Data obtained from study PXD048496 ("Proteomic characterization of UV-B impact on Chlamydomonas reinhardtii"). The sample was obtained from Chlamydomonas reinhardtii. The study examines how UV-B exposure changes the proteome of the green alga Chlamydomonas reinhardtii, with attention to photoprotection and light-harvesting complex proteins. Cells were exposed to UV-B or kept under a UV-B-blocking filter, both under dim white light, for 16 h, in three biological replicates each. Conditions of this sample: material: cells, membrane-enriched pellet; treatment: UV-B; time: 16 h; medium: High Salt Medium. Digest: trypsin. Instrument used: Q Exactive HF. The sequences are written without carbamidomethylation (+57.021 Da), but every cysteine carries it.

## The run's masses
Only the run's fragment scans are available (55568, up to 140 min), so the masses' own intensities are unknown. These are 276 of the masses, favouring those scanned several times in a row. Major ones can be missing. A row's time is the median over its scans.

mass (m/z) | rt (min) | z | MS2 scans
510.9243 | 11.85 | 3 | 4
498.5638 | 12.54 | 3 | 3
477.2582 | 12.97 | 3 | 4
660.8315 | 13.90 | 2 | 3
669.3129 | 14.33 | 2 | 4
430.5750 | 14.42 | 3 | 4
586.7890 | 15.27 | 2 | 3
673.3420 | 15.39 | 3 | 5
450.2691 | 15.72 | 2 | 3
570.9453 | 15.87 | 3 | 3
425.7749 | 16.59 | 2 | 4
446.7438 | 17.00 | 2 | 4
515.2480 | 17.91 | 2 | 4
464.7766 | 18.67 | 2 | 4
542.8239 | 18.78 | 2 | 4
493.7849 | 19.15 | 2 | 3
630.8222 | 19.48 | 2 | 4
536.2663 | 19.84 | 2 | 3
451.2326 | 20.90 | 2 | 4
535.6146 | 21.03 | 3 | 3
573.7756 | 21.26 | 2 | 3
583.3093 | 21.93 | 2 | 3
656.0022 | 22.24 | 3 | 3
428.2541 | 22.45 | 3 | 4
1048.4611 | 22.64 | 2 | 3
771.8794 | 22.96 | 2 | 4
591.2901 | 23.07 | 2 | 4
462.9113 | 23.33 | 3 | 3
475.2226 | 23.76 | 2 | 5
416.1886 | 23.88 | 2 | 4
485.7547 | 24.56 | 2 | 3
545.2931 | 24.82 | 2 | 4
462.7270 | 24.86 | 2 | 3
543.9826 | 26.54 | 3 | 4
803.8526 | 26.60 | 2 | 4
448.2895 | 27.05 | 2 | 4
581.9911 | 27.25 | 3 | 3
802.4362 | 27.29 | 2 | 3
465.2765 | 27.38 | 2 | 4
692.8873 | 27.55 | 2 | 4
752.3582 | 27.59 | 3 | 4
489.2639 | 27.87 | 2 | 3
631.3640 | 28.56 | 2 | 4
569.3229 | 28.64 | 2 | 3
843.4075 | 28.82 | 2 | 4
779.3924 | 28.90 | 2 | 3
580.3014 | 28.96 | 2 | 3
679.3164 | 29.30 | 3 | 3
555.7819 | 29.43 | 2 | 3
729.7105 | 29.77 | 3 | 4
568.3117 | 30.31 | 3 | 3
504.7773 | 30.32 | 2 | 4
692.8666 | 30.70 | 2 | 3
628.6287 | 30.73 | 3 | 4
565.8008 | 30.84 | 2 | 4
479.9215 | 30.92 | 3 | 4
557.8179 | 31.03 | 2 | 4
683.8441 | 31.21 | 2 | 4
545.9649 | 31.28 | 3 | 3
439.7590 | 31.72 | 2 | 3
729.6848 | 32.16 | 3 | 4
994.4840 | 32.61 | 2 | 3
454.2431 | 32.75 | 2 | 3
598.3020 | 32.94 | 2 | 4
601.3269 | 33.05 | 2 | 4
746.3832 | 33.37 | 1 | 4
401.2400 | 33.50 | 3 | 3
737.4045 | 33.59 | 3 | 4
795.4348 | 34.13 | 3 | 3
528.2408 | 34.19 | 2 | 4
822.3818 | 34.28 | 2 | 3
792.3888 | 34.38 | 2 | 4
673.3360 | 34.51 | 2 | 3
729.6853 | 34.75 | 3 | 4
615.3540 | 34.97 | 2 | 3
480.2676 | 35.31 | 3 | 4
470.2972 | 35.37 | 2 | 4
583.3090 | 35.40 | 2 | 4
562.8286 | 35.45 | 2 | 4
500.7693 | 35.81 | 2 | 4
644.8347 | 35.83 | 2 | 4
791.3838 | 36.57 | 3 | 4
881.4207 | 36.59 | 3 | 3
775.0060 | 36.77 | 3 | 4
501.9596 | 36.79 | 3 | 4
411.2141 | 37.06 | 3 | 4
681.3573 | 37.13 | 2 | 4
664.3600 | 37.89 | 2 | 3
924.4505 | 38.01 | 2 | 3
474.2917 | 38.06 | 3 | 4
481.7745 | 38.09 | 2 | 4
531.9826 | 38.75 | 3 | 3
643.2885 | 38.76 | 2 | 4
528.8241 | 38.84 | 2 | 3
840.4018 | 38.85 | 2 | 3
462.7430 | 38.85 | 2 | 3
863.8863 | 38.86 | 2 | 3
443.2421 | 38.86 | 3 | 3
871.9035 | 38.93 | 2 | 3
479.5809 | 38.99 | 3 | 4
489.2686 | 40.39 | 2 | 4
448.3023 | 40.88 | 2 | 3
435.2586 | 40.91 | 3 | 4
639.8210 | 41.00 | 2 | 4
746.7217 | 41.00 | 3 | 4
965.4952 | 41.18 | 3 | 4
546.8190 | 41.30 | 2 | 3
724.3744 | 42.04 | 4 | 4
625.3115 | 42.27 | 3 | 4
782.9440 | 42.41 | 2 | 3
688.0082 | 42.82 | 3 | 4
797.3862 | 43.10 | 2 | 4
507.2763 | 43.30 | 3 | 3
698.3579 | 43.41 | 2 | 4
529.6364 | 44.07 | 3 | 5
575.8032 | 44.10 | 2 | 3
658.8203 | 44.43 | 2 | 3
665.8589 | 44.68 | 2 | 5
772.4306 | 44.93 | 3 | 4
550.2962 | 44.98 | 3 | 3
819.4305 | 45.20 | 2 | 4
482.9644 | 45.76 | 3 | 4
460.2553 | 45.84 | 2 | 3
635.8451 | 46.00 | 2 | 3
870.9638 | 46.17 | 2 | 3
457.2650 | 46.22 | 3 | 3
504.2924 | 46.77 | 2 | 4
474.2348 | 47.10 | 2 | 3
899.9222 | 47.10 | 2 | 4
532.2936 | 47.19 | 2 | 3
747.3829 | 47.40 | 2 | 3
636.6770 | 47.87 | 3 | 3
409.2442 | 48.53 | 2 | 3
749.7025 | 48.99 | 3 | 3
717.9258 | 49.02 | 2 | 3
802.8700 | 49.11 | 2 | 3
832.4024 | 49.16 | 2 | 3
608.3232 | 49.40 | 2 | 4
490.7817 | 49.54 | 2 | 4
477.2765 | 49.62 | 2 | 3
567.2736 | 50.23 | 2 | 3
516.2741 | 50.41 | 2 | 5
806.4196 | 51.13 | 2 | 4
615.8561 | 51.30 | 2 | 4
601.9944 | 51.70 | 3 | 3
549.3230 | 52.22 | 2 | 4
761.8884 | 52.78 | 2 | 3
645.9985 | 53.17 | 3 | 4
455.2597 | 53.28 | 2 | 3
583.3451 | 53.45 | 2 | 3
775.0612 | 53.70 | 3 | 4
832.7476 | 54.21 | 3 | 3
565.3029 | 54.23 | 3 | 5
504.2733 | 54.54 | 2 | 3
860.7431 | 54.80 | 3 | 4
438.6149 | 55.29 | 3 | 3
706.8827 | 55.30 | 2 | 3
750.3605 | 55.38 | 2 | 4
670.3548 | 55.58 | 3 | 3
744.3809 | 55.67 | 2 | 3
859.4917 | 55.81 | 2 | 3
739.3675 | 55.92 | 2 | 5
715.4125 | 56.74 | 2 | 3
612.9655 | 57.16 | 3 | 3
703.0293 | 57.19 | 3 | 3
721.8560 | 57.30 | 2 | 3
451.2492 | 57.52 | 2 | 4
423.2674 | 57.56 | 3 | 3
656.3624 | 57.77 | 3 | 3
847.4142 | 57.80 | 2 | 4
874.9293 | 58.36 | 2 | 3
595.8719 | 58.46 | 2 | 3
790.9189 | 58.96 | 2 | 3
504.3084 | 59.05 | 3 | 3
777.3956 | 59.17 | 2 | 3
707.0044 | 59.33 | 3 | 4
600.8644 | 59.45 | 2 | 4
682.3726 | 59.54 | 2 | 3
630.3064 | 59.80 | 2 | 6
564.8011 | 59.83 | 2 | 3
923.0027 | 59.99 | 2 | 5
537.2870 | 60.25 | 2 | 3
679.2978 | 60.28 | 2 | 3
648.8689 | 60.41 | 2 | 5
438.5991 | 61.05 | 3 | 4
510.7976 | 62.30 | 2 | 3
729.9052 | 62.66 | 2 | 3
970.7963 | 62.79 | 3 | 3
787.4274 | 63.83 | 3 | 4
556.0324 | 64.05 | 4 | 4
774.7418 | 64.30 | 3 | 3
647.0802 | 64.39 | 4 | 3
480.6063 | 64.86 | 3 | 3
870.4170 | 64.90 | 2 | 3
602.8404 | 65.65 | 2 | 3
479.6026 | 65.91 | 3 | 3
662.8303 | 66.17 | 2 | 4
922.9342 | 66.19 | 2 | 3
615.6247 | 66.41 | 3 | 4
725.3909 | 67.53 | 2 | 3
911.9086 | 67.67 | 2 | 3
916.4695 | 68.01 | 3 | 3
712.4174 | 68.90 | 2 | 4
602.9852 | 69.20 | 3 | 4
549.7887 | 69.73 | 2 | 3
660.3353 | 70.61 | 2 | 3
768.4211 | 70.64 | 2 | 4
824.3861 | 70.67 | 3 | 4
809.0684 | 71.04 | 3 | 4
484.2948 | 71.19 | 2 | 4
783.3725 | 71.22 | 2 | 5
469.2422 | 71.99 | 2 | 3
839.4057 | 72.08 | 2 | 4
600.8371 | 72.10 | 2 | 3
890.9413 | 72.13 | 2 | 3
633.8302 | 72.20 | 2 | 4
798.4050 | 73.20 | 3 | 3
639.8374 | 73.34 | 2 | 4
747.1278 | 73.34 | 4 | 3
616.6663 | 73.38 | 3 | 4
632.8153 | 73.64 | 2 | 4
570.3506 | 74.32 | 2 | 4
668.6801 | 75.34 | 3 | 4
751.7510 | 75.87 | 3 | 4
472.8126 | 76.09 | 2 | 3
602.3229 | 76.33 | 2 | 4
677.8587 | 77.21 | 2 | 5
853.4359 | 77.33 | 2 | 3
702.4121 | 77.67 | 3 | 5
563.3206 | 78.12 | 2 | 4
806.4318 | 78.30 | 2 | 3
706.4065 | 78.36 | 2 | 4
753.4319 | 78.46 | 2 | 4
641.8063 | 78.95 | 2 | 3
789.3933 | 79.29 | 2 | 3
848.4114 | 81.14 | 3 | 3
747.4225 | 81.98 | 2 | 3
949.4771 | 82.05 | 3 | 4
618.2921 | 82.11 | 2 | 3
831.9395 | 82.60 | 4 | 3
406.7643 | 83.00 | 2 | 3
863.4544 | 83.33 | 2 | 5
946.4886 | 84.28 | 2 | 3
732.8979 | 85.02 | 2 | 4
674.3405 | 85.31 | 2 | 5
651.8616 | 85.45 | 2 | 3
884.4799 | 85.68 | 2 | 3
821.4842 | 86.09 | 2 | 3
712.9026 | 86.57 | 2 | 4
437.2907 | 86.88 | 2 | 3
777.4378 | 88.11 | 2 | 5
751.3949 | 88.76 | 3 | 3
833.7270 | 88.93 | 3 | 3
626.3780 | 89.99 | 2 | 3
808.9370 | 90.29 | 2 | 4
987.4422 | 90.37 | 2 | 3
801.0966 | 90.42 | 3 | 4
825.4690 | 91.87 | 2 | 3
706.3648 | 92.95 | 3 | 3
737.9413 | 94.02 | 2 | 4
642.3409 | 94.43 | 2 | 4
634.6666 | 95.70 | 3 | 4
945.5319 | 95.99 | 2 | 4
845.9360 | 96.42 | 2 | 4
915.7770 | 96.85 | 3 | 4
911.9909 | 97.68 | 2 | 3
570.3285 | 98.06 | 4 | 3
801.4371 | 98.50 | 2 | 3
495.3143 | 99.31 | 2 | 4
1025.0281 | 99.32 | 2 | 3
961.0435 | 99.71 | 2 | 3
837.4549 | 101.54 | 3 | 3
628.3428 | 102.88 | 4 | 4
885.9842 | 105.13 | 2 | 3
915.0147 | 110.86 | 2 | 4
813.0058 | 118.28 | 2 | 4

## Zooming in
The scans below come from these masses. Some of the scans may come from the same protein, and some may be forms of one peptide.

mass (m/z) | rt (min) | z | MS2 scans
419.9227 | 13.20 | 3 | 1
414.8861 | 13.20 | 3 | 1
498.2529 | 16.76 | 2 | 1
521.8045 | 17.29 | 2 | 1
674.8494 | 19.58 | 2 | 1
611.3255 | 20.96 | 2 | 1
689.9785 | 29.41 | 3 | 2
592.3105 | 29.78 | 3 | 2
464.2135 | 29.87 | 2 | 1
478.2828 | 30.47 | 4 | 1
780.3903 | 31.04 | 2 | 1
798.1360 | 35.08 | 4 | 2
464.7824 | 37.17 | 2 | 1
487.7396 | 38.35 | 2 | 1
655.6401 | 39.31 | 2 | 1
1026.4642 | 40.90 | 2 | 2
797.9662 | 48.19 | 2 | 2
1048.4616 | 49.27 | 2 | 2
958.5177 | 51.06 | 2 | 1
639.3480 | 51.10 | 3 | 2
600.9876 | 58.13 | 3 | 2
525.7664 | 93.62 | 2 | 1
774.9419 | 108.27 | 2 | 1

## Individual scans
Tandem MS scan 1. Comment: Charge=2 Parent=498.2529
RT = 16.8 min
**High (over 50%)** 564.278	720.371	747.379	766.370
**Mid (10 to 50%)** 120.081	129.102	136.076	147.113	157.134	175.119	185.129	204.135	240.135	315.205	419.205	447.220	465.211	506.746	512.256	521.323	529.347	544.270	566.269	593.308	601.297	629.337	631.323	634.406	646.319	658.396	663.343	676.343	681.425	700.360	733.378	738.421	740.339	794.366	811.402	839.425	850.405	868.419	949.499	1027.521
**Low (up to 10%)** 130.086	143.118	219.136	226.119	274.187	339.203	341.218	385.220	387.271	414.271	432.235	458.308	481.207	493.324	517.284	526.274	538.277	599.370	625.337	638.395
Peptide call: GAFGVVCSAK (99%)
From: Mitogen-activated protein kinase (CHLRE_12g508900v5, A8IKD6)
Assigned peaks: imm. F = 120.081, y1-H2O = 129.102, y1-NH3 = 130.086, y1 = 147.113, y4 = 465.211, y5 = 564.278, y6-NH3 = 646.319, y6 = 663.343, y7 = 720.371, y8-NH3 = 850.405

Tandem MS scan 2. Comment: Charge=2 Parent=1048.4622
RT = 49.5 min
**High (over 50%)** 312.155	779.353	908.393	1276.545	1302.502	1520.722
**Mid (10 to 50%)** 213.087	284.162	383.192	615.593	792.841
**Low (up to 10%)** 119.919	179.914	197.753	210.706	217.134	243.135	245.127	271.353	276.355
Peptide call: [+27.9949]-SPVAEPFAM[+15.9949]DVESQSSDGAK (35%) / anything else (65%)
From: GPR1/FUN34/yaaH family protein (CHLRE_17g700750v5, A8IQG4), if the peptide is right
Assigned peaks: b2 = 213.087, int PF-CO = 217.134, int PF = 245.127, a3 = 284.162, b3 = 312.155, b4 = 383.192, y8 = 779.353, y15^2+ = 792.841, y9 = 908.393

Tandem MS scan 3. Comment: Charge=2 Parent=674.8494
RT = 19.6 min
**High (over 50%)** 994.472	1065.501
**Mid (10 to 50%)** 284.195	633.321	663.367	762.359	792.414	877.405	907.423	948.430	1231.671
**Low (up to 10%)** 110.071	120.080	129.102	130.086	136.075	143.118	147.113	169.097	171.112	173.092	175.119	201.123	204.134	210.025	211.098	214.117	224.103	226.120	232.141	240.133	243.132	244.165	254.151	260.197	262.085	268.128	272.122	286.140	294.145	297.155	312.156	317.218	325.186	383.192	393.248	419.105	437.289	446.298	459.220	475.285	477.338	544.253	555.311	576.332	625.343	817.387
Peptide call: GLLASDESTGTIGK (99%)
From: fructose-bisphosphate aldolase (CHLRE_02g093450v5, A8I9H5)
Assigned peaks: y1-H2O = 129.102, y1-NH3 = 130.086, a2 = 143.118, y1 = 147.113, b2 = 171.112, y2 = 204.134, b3 = 284.195, y3 = 317.218, y5 = 475.285, y6 = 576.332, y7 = 663.367, y8 = 792.414, y9 = 907.423, y10 = 994.472, y11 = 1065.501

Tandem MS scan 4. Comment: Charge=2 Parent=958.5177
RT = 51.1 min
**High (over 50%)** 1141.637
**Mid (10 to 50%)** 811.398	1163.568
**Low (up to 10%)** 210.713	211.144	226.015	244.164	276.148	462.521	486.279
Peptide call: GSSVSPLFPGGGVTFGPKPK (60%) / anything else (40%)
From: Large ribosomal subunit protein uL4c (CHLRE_11g479500v5, Q84U22), if the peptide is right
Assigned peaks: int PL = 211.144, y2 = 244.164, y12 = 1141.637

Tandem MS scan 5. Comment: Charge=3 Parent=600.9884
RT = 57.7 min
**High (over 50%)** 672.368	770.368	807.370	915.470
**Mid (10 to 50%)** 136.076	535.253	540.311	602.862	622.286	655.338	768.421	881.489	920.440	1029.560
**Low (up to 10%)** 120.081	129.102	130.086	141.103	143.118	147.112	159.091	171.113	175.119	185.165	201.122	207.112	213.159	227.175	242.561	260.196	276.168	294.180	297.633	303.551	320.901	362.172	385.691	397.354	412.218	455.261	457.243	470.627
Peptide call: DLKPSNLLLNASCDLK (99%)
From: Mitogen-activated protein kinase (CHLRE_12g508900v5, A8IKD6)
Assigned peaks: y1-H2O = 129.102, y1-NH3 = 130.086, y1 = 147.112, a2 = 201.122, y2 = 260.196, int PSNL = 412.218, y4 = 535.253, y5 = 622.286, b6 = 655.338, b7 = 768.421, y7 = 807.370, y8 = 920.440

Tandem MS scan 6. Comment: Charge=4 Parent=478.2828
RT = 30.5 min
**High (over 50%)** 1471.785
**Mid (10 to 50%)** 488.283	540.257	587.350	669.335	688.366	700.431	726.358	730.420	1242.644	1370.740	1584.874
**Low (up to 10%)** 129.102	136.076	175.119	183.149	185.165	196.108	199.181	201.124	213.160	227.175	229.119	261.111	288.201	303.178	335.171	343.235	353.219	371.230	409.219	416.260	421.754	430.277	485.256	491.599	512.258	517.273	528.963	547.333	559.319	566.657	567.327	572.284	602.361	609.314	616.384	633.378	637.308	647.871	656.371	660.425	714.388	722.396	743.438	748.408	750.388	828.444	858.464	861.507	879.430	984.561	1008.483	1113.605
Peptide call: VLLITKEERPDVTLAGR (99%)
From: Large ribosomal subunit protein uL4c (CHLRE_11g479500v5, Q84U22)
Assigned peaks: y1 = 175.119, a2 = 185.165, int LL-CO = 199.181, int VT = 201.124, b2 = 213.160, int LL = 227.175, y3 = 303.178, int ITK = 343.235, y4 = 416.260, y14^3+ = 528.963, y15^3+ = 566.657, y6 = 616.384, b11^2+ = 647.871, y9 = 984.561, y10 = 1113.605, y11 = 1242.644, y12 = 1370.740, y13 = 1471.785, y14 = 1584.874

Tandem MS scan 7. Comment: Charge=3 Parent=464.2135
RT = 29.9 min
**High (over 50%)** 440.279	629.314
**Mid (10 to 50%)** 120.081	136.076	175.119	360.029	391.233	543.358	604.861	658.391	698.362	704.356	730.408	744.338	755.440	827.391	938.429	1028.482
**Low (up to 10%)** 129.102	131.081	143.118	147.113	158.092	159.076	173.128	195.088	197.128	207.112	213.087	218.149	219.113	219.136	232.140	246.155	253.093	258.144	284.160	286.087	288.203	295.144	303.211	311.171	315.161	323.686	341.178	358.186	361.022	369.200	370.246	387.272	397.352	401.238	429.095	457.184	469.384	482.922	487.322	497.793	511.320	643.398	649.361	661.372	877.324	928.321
Peptide call: SAFFGHDPNWGR (98%)
From: Arginine biosynthesis bifunctional protein ArgJ, chloroplastic (CHLRE_16g694850v5, A0A2K3CSB8)
Assigned peaks: imm. F = 120.081, a2 = 131.081, y1-NH3 = 158.092, b2 = 159.076, y1 = 175.119, y2 = 232.140, y5^2+ = 315.161, int FGHD = 457.184, y5 = 629.314, y6 = 744.338, y8 = 938.429

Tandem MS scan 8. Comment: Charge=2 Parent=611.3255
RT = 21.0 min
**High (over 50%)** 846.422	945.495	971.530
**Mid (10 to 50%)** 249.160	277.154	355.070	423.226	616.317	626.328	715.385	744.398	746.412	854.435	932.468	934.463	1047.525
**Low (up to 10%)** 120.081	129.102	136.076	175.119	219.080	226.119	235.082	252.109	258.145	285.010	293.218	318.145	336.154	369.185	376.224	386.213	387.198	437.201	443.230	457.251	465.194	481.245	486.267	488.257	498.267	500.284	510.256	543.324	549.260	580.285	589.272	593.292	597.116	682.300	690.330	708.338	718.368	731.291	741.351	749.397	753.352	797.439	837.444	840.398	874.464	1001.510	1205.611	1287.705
Peptide call: YLVMVQQNAR (99%)
From: Large ribosomal subunit protein uL4c (CHLRE_11g479500v5, Q84U22)
Assigned peaks: imm. Y = 136.076, y1 = 175.119, a2 = 249.160, b2 = 277.154, b3 = 376.224, y4 = 488.257, y5 = 616.317, y6 = 715.385, y7 = 846.422, y8 = 945.495, b9 = 1047.525

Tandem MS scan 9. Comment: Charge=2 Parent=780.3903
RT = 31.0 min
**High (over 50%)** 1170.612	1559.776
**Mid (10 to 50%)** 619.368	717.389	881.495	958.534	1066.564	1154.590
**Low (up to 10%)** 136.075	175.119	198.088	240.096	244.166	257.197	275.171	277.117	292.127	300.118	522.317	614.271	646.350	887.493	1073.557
Peptide call: GSASSPDAGLAELSAAR (90%)
From: CID domain-containing protein (CHLRE_11g481900v5, A0A2K3D8T0)
Assigned peaks: y1 = 175.119, b3-H2O = 198.088, int SPD = 300.118, y6 = 646.350, y7 = 717.389, y9 = 887.493, y10 = 958.534, y11 = 1073.557, y12 = 1170.612, precursor = 1559.776

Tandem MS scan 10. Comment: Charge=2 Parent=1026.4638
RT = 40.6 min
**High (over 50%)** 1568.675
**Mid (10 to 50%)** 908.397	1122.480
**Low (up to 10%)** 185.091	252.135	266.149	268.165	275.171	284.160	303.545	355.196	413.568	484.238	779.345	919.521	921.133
Peptide call: SPVAEPFAMDVESQSSDGAK (90%)
From: GPR1/FUN34/yaaH family protein (CHLRE_17g700750v5, A8IQG4)
Assigned peaks: b2 = 185.091, b3-H2O = 266.149, int PVA = 268.165, y3 = 275.171, b3 = 284.160, b4 = 355.196, b5 = 484.238, y8 = 779.345, y9 = 908.397, y11 = 1122.480, y15 = 1568.675

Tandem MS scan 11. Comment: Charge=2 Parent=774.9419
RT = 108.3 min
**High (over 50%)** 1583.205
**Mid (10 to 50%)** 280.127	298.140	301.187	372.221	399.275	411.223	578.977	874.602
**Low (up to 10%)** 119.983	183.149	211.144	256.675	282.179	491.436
Peptide call: [+42.0106]-ASPLAQIAAQLAAPGK (90%)
From: fructose-bisphosphate aldolase (CHLRE_02g093450v5, A8I9H5)
Assigned peaks: b3-H2O = 280.127, int PLA = 282.179, b3 = 298.140, y3 = 301.187, y4 = 372.221, b4 = 411.223

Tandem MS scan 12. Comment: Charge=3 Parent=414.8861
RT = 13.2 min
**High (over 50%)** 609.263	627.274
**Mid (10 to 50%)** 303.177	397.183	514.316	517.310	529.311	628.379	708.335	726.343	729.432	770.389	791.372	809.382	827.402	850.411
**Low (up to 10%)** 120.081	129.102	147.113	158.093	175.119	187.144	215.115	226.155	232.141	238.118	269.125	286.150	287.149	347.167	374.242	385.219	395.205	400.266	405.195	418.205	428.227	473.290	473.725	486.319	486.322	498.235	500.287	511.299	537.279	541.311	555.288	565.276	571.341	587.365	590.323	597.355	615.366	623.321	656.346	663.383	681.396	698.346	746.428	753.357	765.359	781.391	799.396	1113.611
Relative to scan 6, the neutral mass is about 667.47 Da lighter. Shared peaks include scan 6's y1, y3 and y10.
Peptide call: EERPDVTLAGR (99%)
From: Large ribosomal subunit protein uL4c (CHLRE_11g479500v5, Q84U22)
Assigned peaks: y1-NH3 = 158.093, y1 = 175.119, y2-NH3 = 215.115, y2 = 232.141, y3-NH3 = 286.150, y3 = 303.177, b3-H2O = 397.183, b7-H2O^2+ = 405.195, int ERPD = 498.235, y5-NH3 = 500.287, y5 = 517.310, b5-H2O = 609.263, b5 = 627.274, a6 = 698.346, b6-H2O = 708.335, b6 = 726.343, b7-H2O = 809.382, y10 = 1113.611

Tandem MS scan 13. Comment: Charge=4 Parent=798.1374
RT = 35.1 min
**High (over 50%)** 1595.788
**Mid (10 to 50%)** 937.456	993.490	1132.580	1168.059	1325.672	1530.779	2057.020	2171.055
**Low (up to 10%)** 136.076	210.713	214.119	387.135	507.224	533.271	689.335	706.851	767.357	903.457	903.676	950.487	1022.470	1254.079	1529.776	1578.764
Peptide call: VNSEAALGNYNASSGSHPSTLGTATLHETFR (90%)
From: fructose-bisphosphate aldolase (CHLRE_02g093450v5, A8I9H5)
Assigned peaks: imm. Y = 136.076, b2 = 214.119, y5 = 689.335, y7 = 903.457, y19^2+ = 993.490, y10 = 1132.580, y14 = 1530.779, y20 = 2057.020, y21 = 2171.055

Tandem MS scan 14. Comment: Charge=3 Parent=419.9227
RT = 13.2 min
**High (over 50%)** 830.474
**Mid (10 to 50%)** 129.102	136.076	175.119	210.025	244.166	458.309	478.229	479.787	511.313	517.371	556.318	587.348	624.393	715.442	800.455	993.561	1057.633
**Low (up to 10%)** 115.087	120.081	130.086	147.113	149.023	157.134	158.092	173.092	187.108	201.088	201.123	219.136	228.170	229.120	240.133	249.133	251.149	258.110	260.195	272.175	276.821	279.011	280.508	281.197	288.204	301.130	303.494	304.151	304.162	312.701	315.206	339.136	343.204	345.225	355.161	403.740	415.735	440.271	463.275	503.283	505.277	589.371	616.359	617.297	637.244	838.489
Peptide call: SIVKDKELLGR (98%)
From: Uncharacterized protein (CHLRE_17g731350v5, A0A2K3CQZ5)
Assigned peaks: y1-NH3 = 158.092, y1 = 175.119, b2 = 201.123, int VK = 228.170, y3 = 345.225, y4 = 458.309, y8^2+ = 479.787, y5 = 587.348, y6 = 715.442, b7 = 800.455, y7 = 830.474, y9 = 1057.633

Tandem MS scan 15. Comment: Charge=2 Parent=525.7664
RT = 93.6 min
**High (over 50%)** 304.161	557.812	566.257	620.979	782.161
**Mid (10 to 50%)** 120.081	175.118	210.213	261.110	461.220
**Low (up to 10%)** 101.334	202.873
Peptide call: [-17.0265]-QFLLFDER (70%) / anything else (30%)
From: Coenzyme Q-binding protein COQ10 START domain-containing protein (CHLRE_09g400627v5, A0A2K3DEZ2), if the peptide is right
Assigned peaks: imm. F = 120.081, y1 = 175.118, y2 = 304.161, y4 = 566.257

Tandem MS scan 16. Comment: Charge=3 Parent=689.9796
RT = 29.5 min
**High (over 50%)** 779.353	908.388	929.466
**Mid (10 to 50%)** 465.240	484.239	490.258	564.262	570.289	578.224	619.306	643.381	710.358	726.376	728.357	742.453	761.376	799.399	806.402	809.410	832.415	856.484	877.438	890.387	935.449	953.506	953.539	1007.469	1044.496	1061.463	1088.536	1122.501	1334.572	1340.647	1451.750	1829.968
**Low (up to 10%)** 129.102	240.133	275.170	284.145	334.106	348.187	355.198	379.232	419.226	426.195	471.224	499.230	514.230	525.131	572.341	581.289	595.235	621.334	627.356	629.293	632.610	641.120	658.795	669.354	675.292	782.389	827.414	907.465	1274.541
Against scan 10, the neutral mass is about 16.00 Da heavier. Recurring here: scan 10's b4, b5, y3, y8, y9 and y11.
Peptide call: SPVAEPFAM[+15.9949]DVESQSSDGAK (99%)
From: GPR1/FUN34/yaaH family protein (CHLRE_17g700750v5, A8IQG4)
Assigned peaks: y1-H2O = 129.102, y3 = 275.170, int AM[+15.9949]D = 334.106, b4 = 355.198, b5 = 484.239, y6 = 564.262, int PFAM[+15.9949]D = 578.224, b6 = 581.289, y7-NH3 = 675.292, b7-H2O = 710.358, b7 = 728.357, y8 = 779.353, b8 = 799.399, y9-H2O = 890.387, y9 = 908.388, y10 = 1007.469, b10 = 1061.463, y11 = 1122.501

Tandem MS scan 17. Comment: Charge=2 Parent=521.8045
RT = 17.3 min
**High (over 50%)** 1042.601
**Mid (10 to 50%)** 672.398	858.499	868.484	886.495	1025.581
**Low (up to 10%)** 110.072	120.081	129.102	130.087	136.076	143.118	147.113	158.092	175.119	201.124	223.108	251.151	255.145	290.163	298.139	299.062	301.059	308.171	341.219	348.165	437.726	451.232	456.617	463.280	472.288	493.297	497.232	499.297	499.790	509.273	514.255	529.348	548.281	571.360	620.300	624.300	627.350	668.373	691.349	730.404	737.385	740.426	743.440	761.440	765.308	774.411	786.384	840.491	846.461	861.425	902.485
Peptide call: RIEDLIQR (95%)
From: Cullin family profile domain-containing protein (CHLRE_17g734400v5, A0A2K3CR94)
Assigned peaks: y1-NH3 = 158.092, y1 = 175.119, b4-NH3 = 497.232, b4 = 514.255, y4 = 529.348, b5 = 627.350, b6 = 740.426, a7 = 840.491, b7 = 868.484, y7 = 886.495, precursor = 1042.601

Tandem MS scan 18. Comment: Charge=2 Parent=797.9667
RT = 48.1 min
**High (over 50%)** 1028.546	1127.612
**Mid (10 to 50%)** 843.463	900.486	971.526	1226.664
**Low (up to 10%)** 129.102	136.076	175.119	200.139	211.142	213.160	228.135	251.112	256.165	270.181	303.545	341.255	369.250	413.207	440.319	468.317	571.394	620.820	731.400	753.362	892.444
Peptide call: VGVLVVGAGPTGLGAATR (90%)
From: Adrenodoxin reductase (EZY10, A2PZC1)
Assigned peaks: a2 = 129.102, y1 = 175.119, int VL = 213.160, int VGA = 228.135, b3 = 256.165, int GVL = 270.181, a4 = 341.255, b4 = 369.250, a5 = 440.319, b5 = 468.317, y9 = 843.463, y10 = 900.486, y11 = 971.526, y12 = 1028.546, y13 = 1127.612

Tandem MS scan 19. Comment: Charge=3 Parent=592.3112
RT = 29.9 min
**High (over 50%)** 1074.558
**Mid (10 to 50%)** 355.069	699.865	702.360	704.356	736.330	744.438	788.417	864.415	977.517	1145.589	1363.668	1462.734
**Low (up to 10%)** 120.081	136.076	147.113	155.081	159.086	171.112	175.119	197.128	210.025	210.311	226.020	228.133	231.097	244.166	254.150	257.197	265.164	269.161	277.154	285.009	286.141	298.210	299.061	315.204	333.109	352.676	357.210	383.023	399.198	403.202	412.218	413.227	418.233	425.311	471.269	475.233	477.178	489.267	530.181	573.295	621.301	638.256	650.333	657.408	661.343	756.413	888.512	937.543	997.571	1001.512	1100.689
Peptide call: AQLVAM[+15.9949]APIKDEW[+31.9898]VR (85%) / anything else (15%)
From: GPR1/FUN34/yaaH family protein (CHLRE_17g700750v5, A8IQG4)
Assigned peaks: int VA = 171.112, y1 = 175.119, int IKD = 357.210, y3-NH3 = 475.233, y9^2+ = 573.295, y4 = 621.301, y5 = 736.330, y13-CH4SO^2+ = 756.413, y13^2+ = 788.417, y6 = 864.415, y7 = 977.517, y8 = 1074.558, y9 = 1145.589, y11 = 1363.668, y12 = 1462.734

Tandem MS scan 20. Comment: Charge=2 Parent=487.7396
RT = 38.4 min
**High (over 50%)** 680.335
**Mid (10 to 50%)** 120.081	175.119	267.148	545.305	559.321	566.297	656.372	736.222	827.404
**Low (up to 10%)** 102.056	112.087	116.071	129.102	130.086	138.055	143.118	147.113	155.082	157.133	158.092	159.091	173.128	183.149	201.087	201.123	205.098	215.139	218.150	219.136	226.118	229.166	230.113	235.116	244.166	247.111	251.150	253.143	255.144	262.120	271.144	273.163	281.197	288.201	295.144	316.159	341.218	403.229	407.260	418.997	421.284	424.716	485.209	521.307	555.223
Peptide call: FFNYLDR (99%)
From: Cullin family profile domain-containing protein (CHLRE_17g734400v5, A0A2K3CR94)
Assigned peaks: imm. R-NH3 = 112.087, imm. F = 120.081, y1-NH3 = 158.092, y1 = 175.119, int FN = 262.120, a2 = 267.148, b2 = 295.144, y3 = 403.229, b4-NH3 = 555.223, y4 = 566.297, y5 = 680.335, y6 = 827.404

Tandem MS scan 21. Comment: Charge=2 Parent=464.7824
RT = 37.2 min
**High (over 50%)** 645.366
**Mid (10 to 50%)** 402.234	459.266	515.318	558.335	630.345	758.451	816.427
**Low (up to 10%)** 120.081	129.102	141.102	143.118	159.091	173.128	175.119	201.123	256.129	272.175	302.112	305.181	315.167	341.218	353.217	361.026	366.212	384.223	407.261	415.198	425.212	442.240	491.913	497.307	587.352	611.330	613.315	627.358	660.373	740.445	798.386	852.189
Peptide call: GLLSVGNLR (99%)
From: NADH-ubiquinone oxidoreductase chain 5 (ND5, P08739)
Assigned peaks: a2 = 143.118, int LS-CO = 173.128, y1 = 175.119, int LS = 201.123, b4-H2O = 353.217, int VGNL = 384.223, y4-NH3 = 442.240, y4 = 459.266, y5 = 558.335, y6-H2O = 627.358, y6 = 645.366, y7-H2O = 740.445, y7 = 758.451
Further peaks fit a co-eluting peptide: IWDLPTGK/2 at m/z 465.26, with y3 = 305.181, y4 = 402.234, b3 = 415.198, y5 = 515.318, y6 = 630.345, y7 = 816.427

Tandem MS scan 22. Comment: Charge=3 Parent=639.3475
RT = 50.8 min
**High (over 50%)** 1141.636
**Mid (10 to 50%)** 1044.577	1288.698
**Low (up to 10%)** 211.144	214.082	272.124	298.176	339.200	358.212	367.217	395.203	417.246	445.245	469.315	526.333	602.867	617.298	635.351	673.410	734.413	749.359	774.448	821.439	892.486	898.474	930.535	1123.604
Peptide call: GSSVSPLFPGGGVTFGPKPK (90%)
From: Large ribosomal subunit protein uL4c (CHLRE_11g479500v5, Q84U22)
Assigned peaks: int PL = 211.144, b3-H2O = 214.082, int SPL = 298.176, int PLF = 358.212, int SPLF = 445.245, y4 = 469.315, y5 = 526.333, y6 = 673.410, y7 = 774.448, y9 = 930.535, y11 = 1044.577, y12-H2O = 1123.604, y12 = 1141.636, y13 = 1288.698

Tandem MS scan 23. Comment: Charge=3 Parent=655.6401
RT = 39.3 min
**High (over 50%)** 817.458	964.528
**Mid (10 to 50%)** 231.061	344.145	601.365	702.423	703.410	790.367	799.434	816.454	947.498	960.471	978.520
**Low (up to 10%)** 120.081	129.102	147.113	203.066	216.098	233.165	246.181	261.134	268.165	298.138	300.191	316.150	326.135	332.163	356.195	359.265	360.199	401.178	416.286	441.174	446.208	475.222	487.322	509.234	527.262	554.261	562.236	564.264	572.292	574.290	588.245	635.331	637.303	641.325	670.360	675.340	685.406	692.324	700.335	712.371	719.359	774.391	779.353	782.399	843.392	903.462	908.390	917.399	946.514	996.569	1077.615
Relative to scan 16, this peptide measures about 103.02 Da lighter. Recurring here: scan 16's y6, y8 and y9.
Peptide call: PVAEPFAMDVESQSSDGAK (85%) / anything else (15%)
From: GPR1/FUN34/yaaH family protein (CHLRE_17g700750v5, A8IQG4)
Assigned peaks: imm. F = 120.081, y1-H2O = 129.102, y1 = 147.113, b3 = 268.165, y6 = 564.264, b6 = 641.325, y7 = 692.324, b7 = 712.371, y8 = 779.353, b8 = 843.392, y9 = 908.390

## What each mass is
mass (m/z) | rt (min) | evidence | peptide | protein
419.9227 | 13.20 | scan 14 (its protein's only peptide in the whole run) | SIVKDKELLGR | Uncharacterized protein (A0A2K3CQZ5) (rests on one peptide)
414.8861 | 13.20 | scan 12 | EERPDVTLAGR | Large ribosomal subunit protein uL4c (Q84U22)
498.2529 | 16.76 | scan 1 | GAFGVVCSAK | Mitogen-activated protein kinase (A8IKD6)
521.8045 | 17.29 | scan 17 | RIEDLIQR | Cullin family profile domain-containing protein (A0A2K3CR94)
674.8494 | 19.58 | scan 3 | GLLASDESTGTIGK | fructose-bisphosphate aldolase (A8I9H5)
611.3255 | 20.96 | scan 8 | YLVMVQQNAR | Large ribosomal subunit protein uL4c (Q84U22)
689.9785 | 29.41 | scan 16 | SPVAEPFAM[+15.9949]DVESQSSDGAK | GPR1/FUN34/yaaH family protein (A8IQG4)
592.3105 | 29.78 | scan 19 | AQLVAM[+15.9949]APIKDEW[+31.9898]VR | GPR1/FUN34/yaaH family protein (A8IQG4)
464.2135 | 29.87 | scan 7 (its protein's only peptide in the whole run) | SAFFGHDPNWGR | Arginine biosynthesis bifunctional protein ArgJ, chloroplastic (A0A2K3CSB8) (rests on one peptide)
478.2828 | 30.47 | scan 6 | VLLITKEERPDVTLAGR | Large ribosomal subunit protein uL4c (Q84U22)
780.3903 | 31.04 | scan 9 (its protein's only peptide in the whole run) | GSASSPDAGLAELSAAR | CID domain-containing protein (A0A2K3D8T0) (rests on one peptide)
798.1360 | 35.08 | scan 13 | VNSEAALGNYNASSGSHPSTLGTATLHETFR | fructose-bisphosphate aldolase (A8I9H5)
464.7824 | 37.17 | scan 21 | GLLSVGNLR | ND5
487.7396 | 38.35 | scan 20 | FFNYLDR | Cullin family profile domain-containing protein (A0A2K3CR94)
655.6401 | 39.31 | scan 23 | PVAEPFAMDVESQSSDGAK | GPR1/FUN34/yaaH family protein (A8IQG4)
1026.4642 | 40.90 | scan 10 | SPVAEPFAMDVESQSSDGAK | GPR1/FUN34/yaaH family protein (A8IQG4)
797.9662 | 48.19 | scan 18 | VGVLVVGAGPTGLGAATR | EZY10
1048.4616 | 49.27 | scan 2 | [+27.9949]-SPVAEPFAM[+15.9949]DVESQSSDGAK (only a guess) | GPR1/FUN34/yaaH family protein (A8IQG4), if the peptide is right
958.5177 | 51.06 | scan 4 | GSSVSPLFPGGGVTFGPKPK (uncertain) | Large ribosomal subunit protein uL4c (Q84U22), if the peptide is right
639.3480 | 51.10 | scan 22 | GSSVSPLFPGGGVTFGPKPK | Large ribosomal subunit protein uL4c (Q84U22)
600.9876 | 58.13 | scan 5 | DLKPSNLLLNASCDLK | Mitogen-activated protein kinase (A8IKD6)
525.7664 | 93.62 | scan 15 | [-17.0265]-QFLLFDER (uncertain) | Coenzyme Q-binding protein COQ10 START domain-containing protein (A0A2K3DEZ2), if the peptide is right
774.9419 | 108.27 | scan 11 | [+42.0106]-ASPLAQIAAQLAAPGK | fructose-bisphosphate aldolase (A8I9H5)

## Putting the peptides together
- Scans 1 and 5: 2 peptides of Mitogen-activated protein kinase (CHLRE_12g508900v5, A8IKD6). These scans cover residues 52-61 and 169-184 of its 375 residues.
- Scans 3, 11 and 13: 3 peptides of fructose-bisphosphate aldolase (CHLRE_02g093450v5, A8I9H5). These scans cover residues 2-31 and 327-357 of its 370 residues.
- Scans 6, 8, 12 and 22: 4 peptides of Large ribosomal subunit protein uL4c (CHLRE_11g479500v5, Q84U22). These scans cover residues 62-71, 102-121 and 181-197 of its 243 residues. Scan 4 may belong here too.
- Scans 10, 16, 19 and 23: 3 peptides of GPR1/FUN34/yaaH family protein (CHLRE_17g700750v5, A8IQG4). These scans cover residues 2-21 and 24-38 of its 223 residues. Scan 2 may belong here too.
- Scans 17 and 20: 2 peptides of Cullin family profile domain-containing protein (CHLRE_17g734400v5, A0A2K3CR94). These scans cover residues 112-118 and 723-730 of its 747 residues.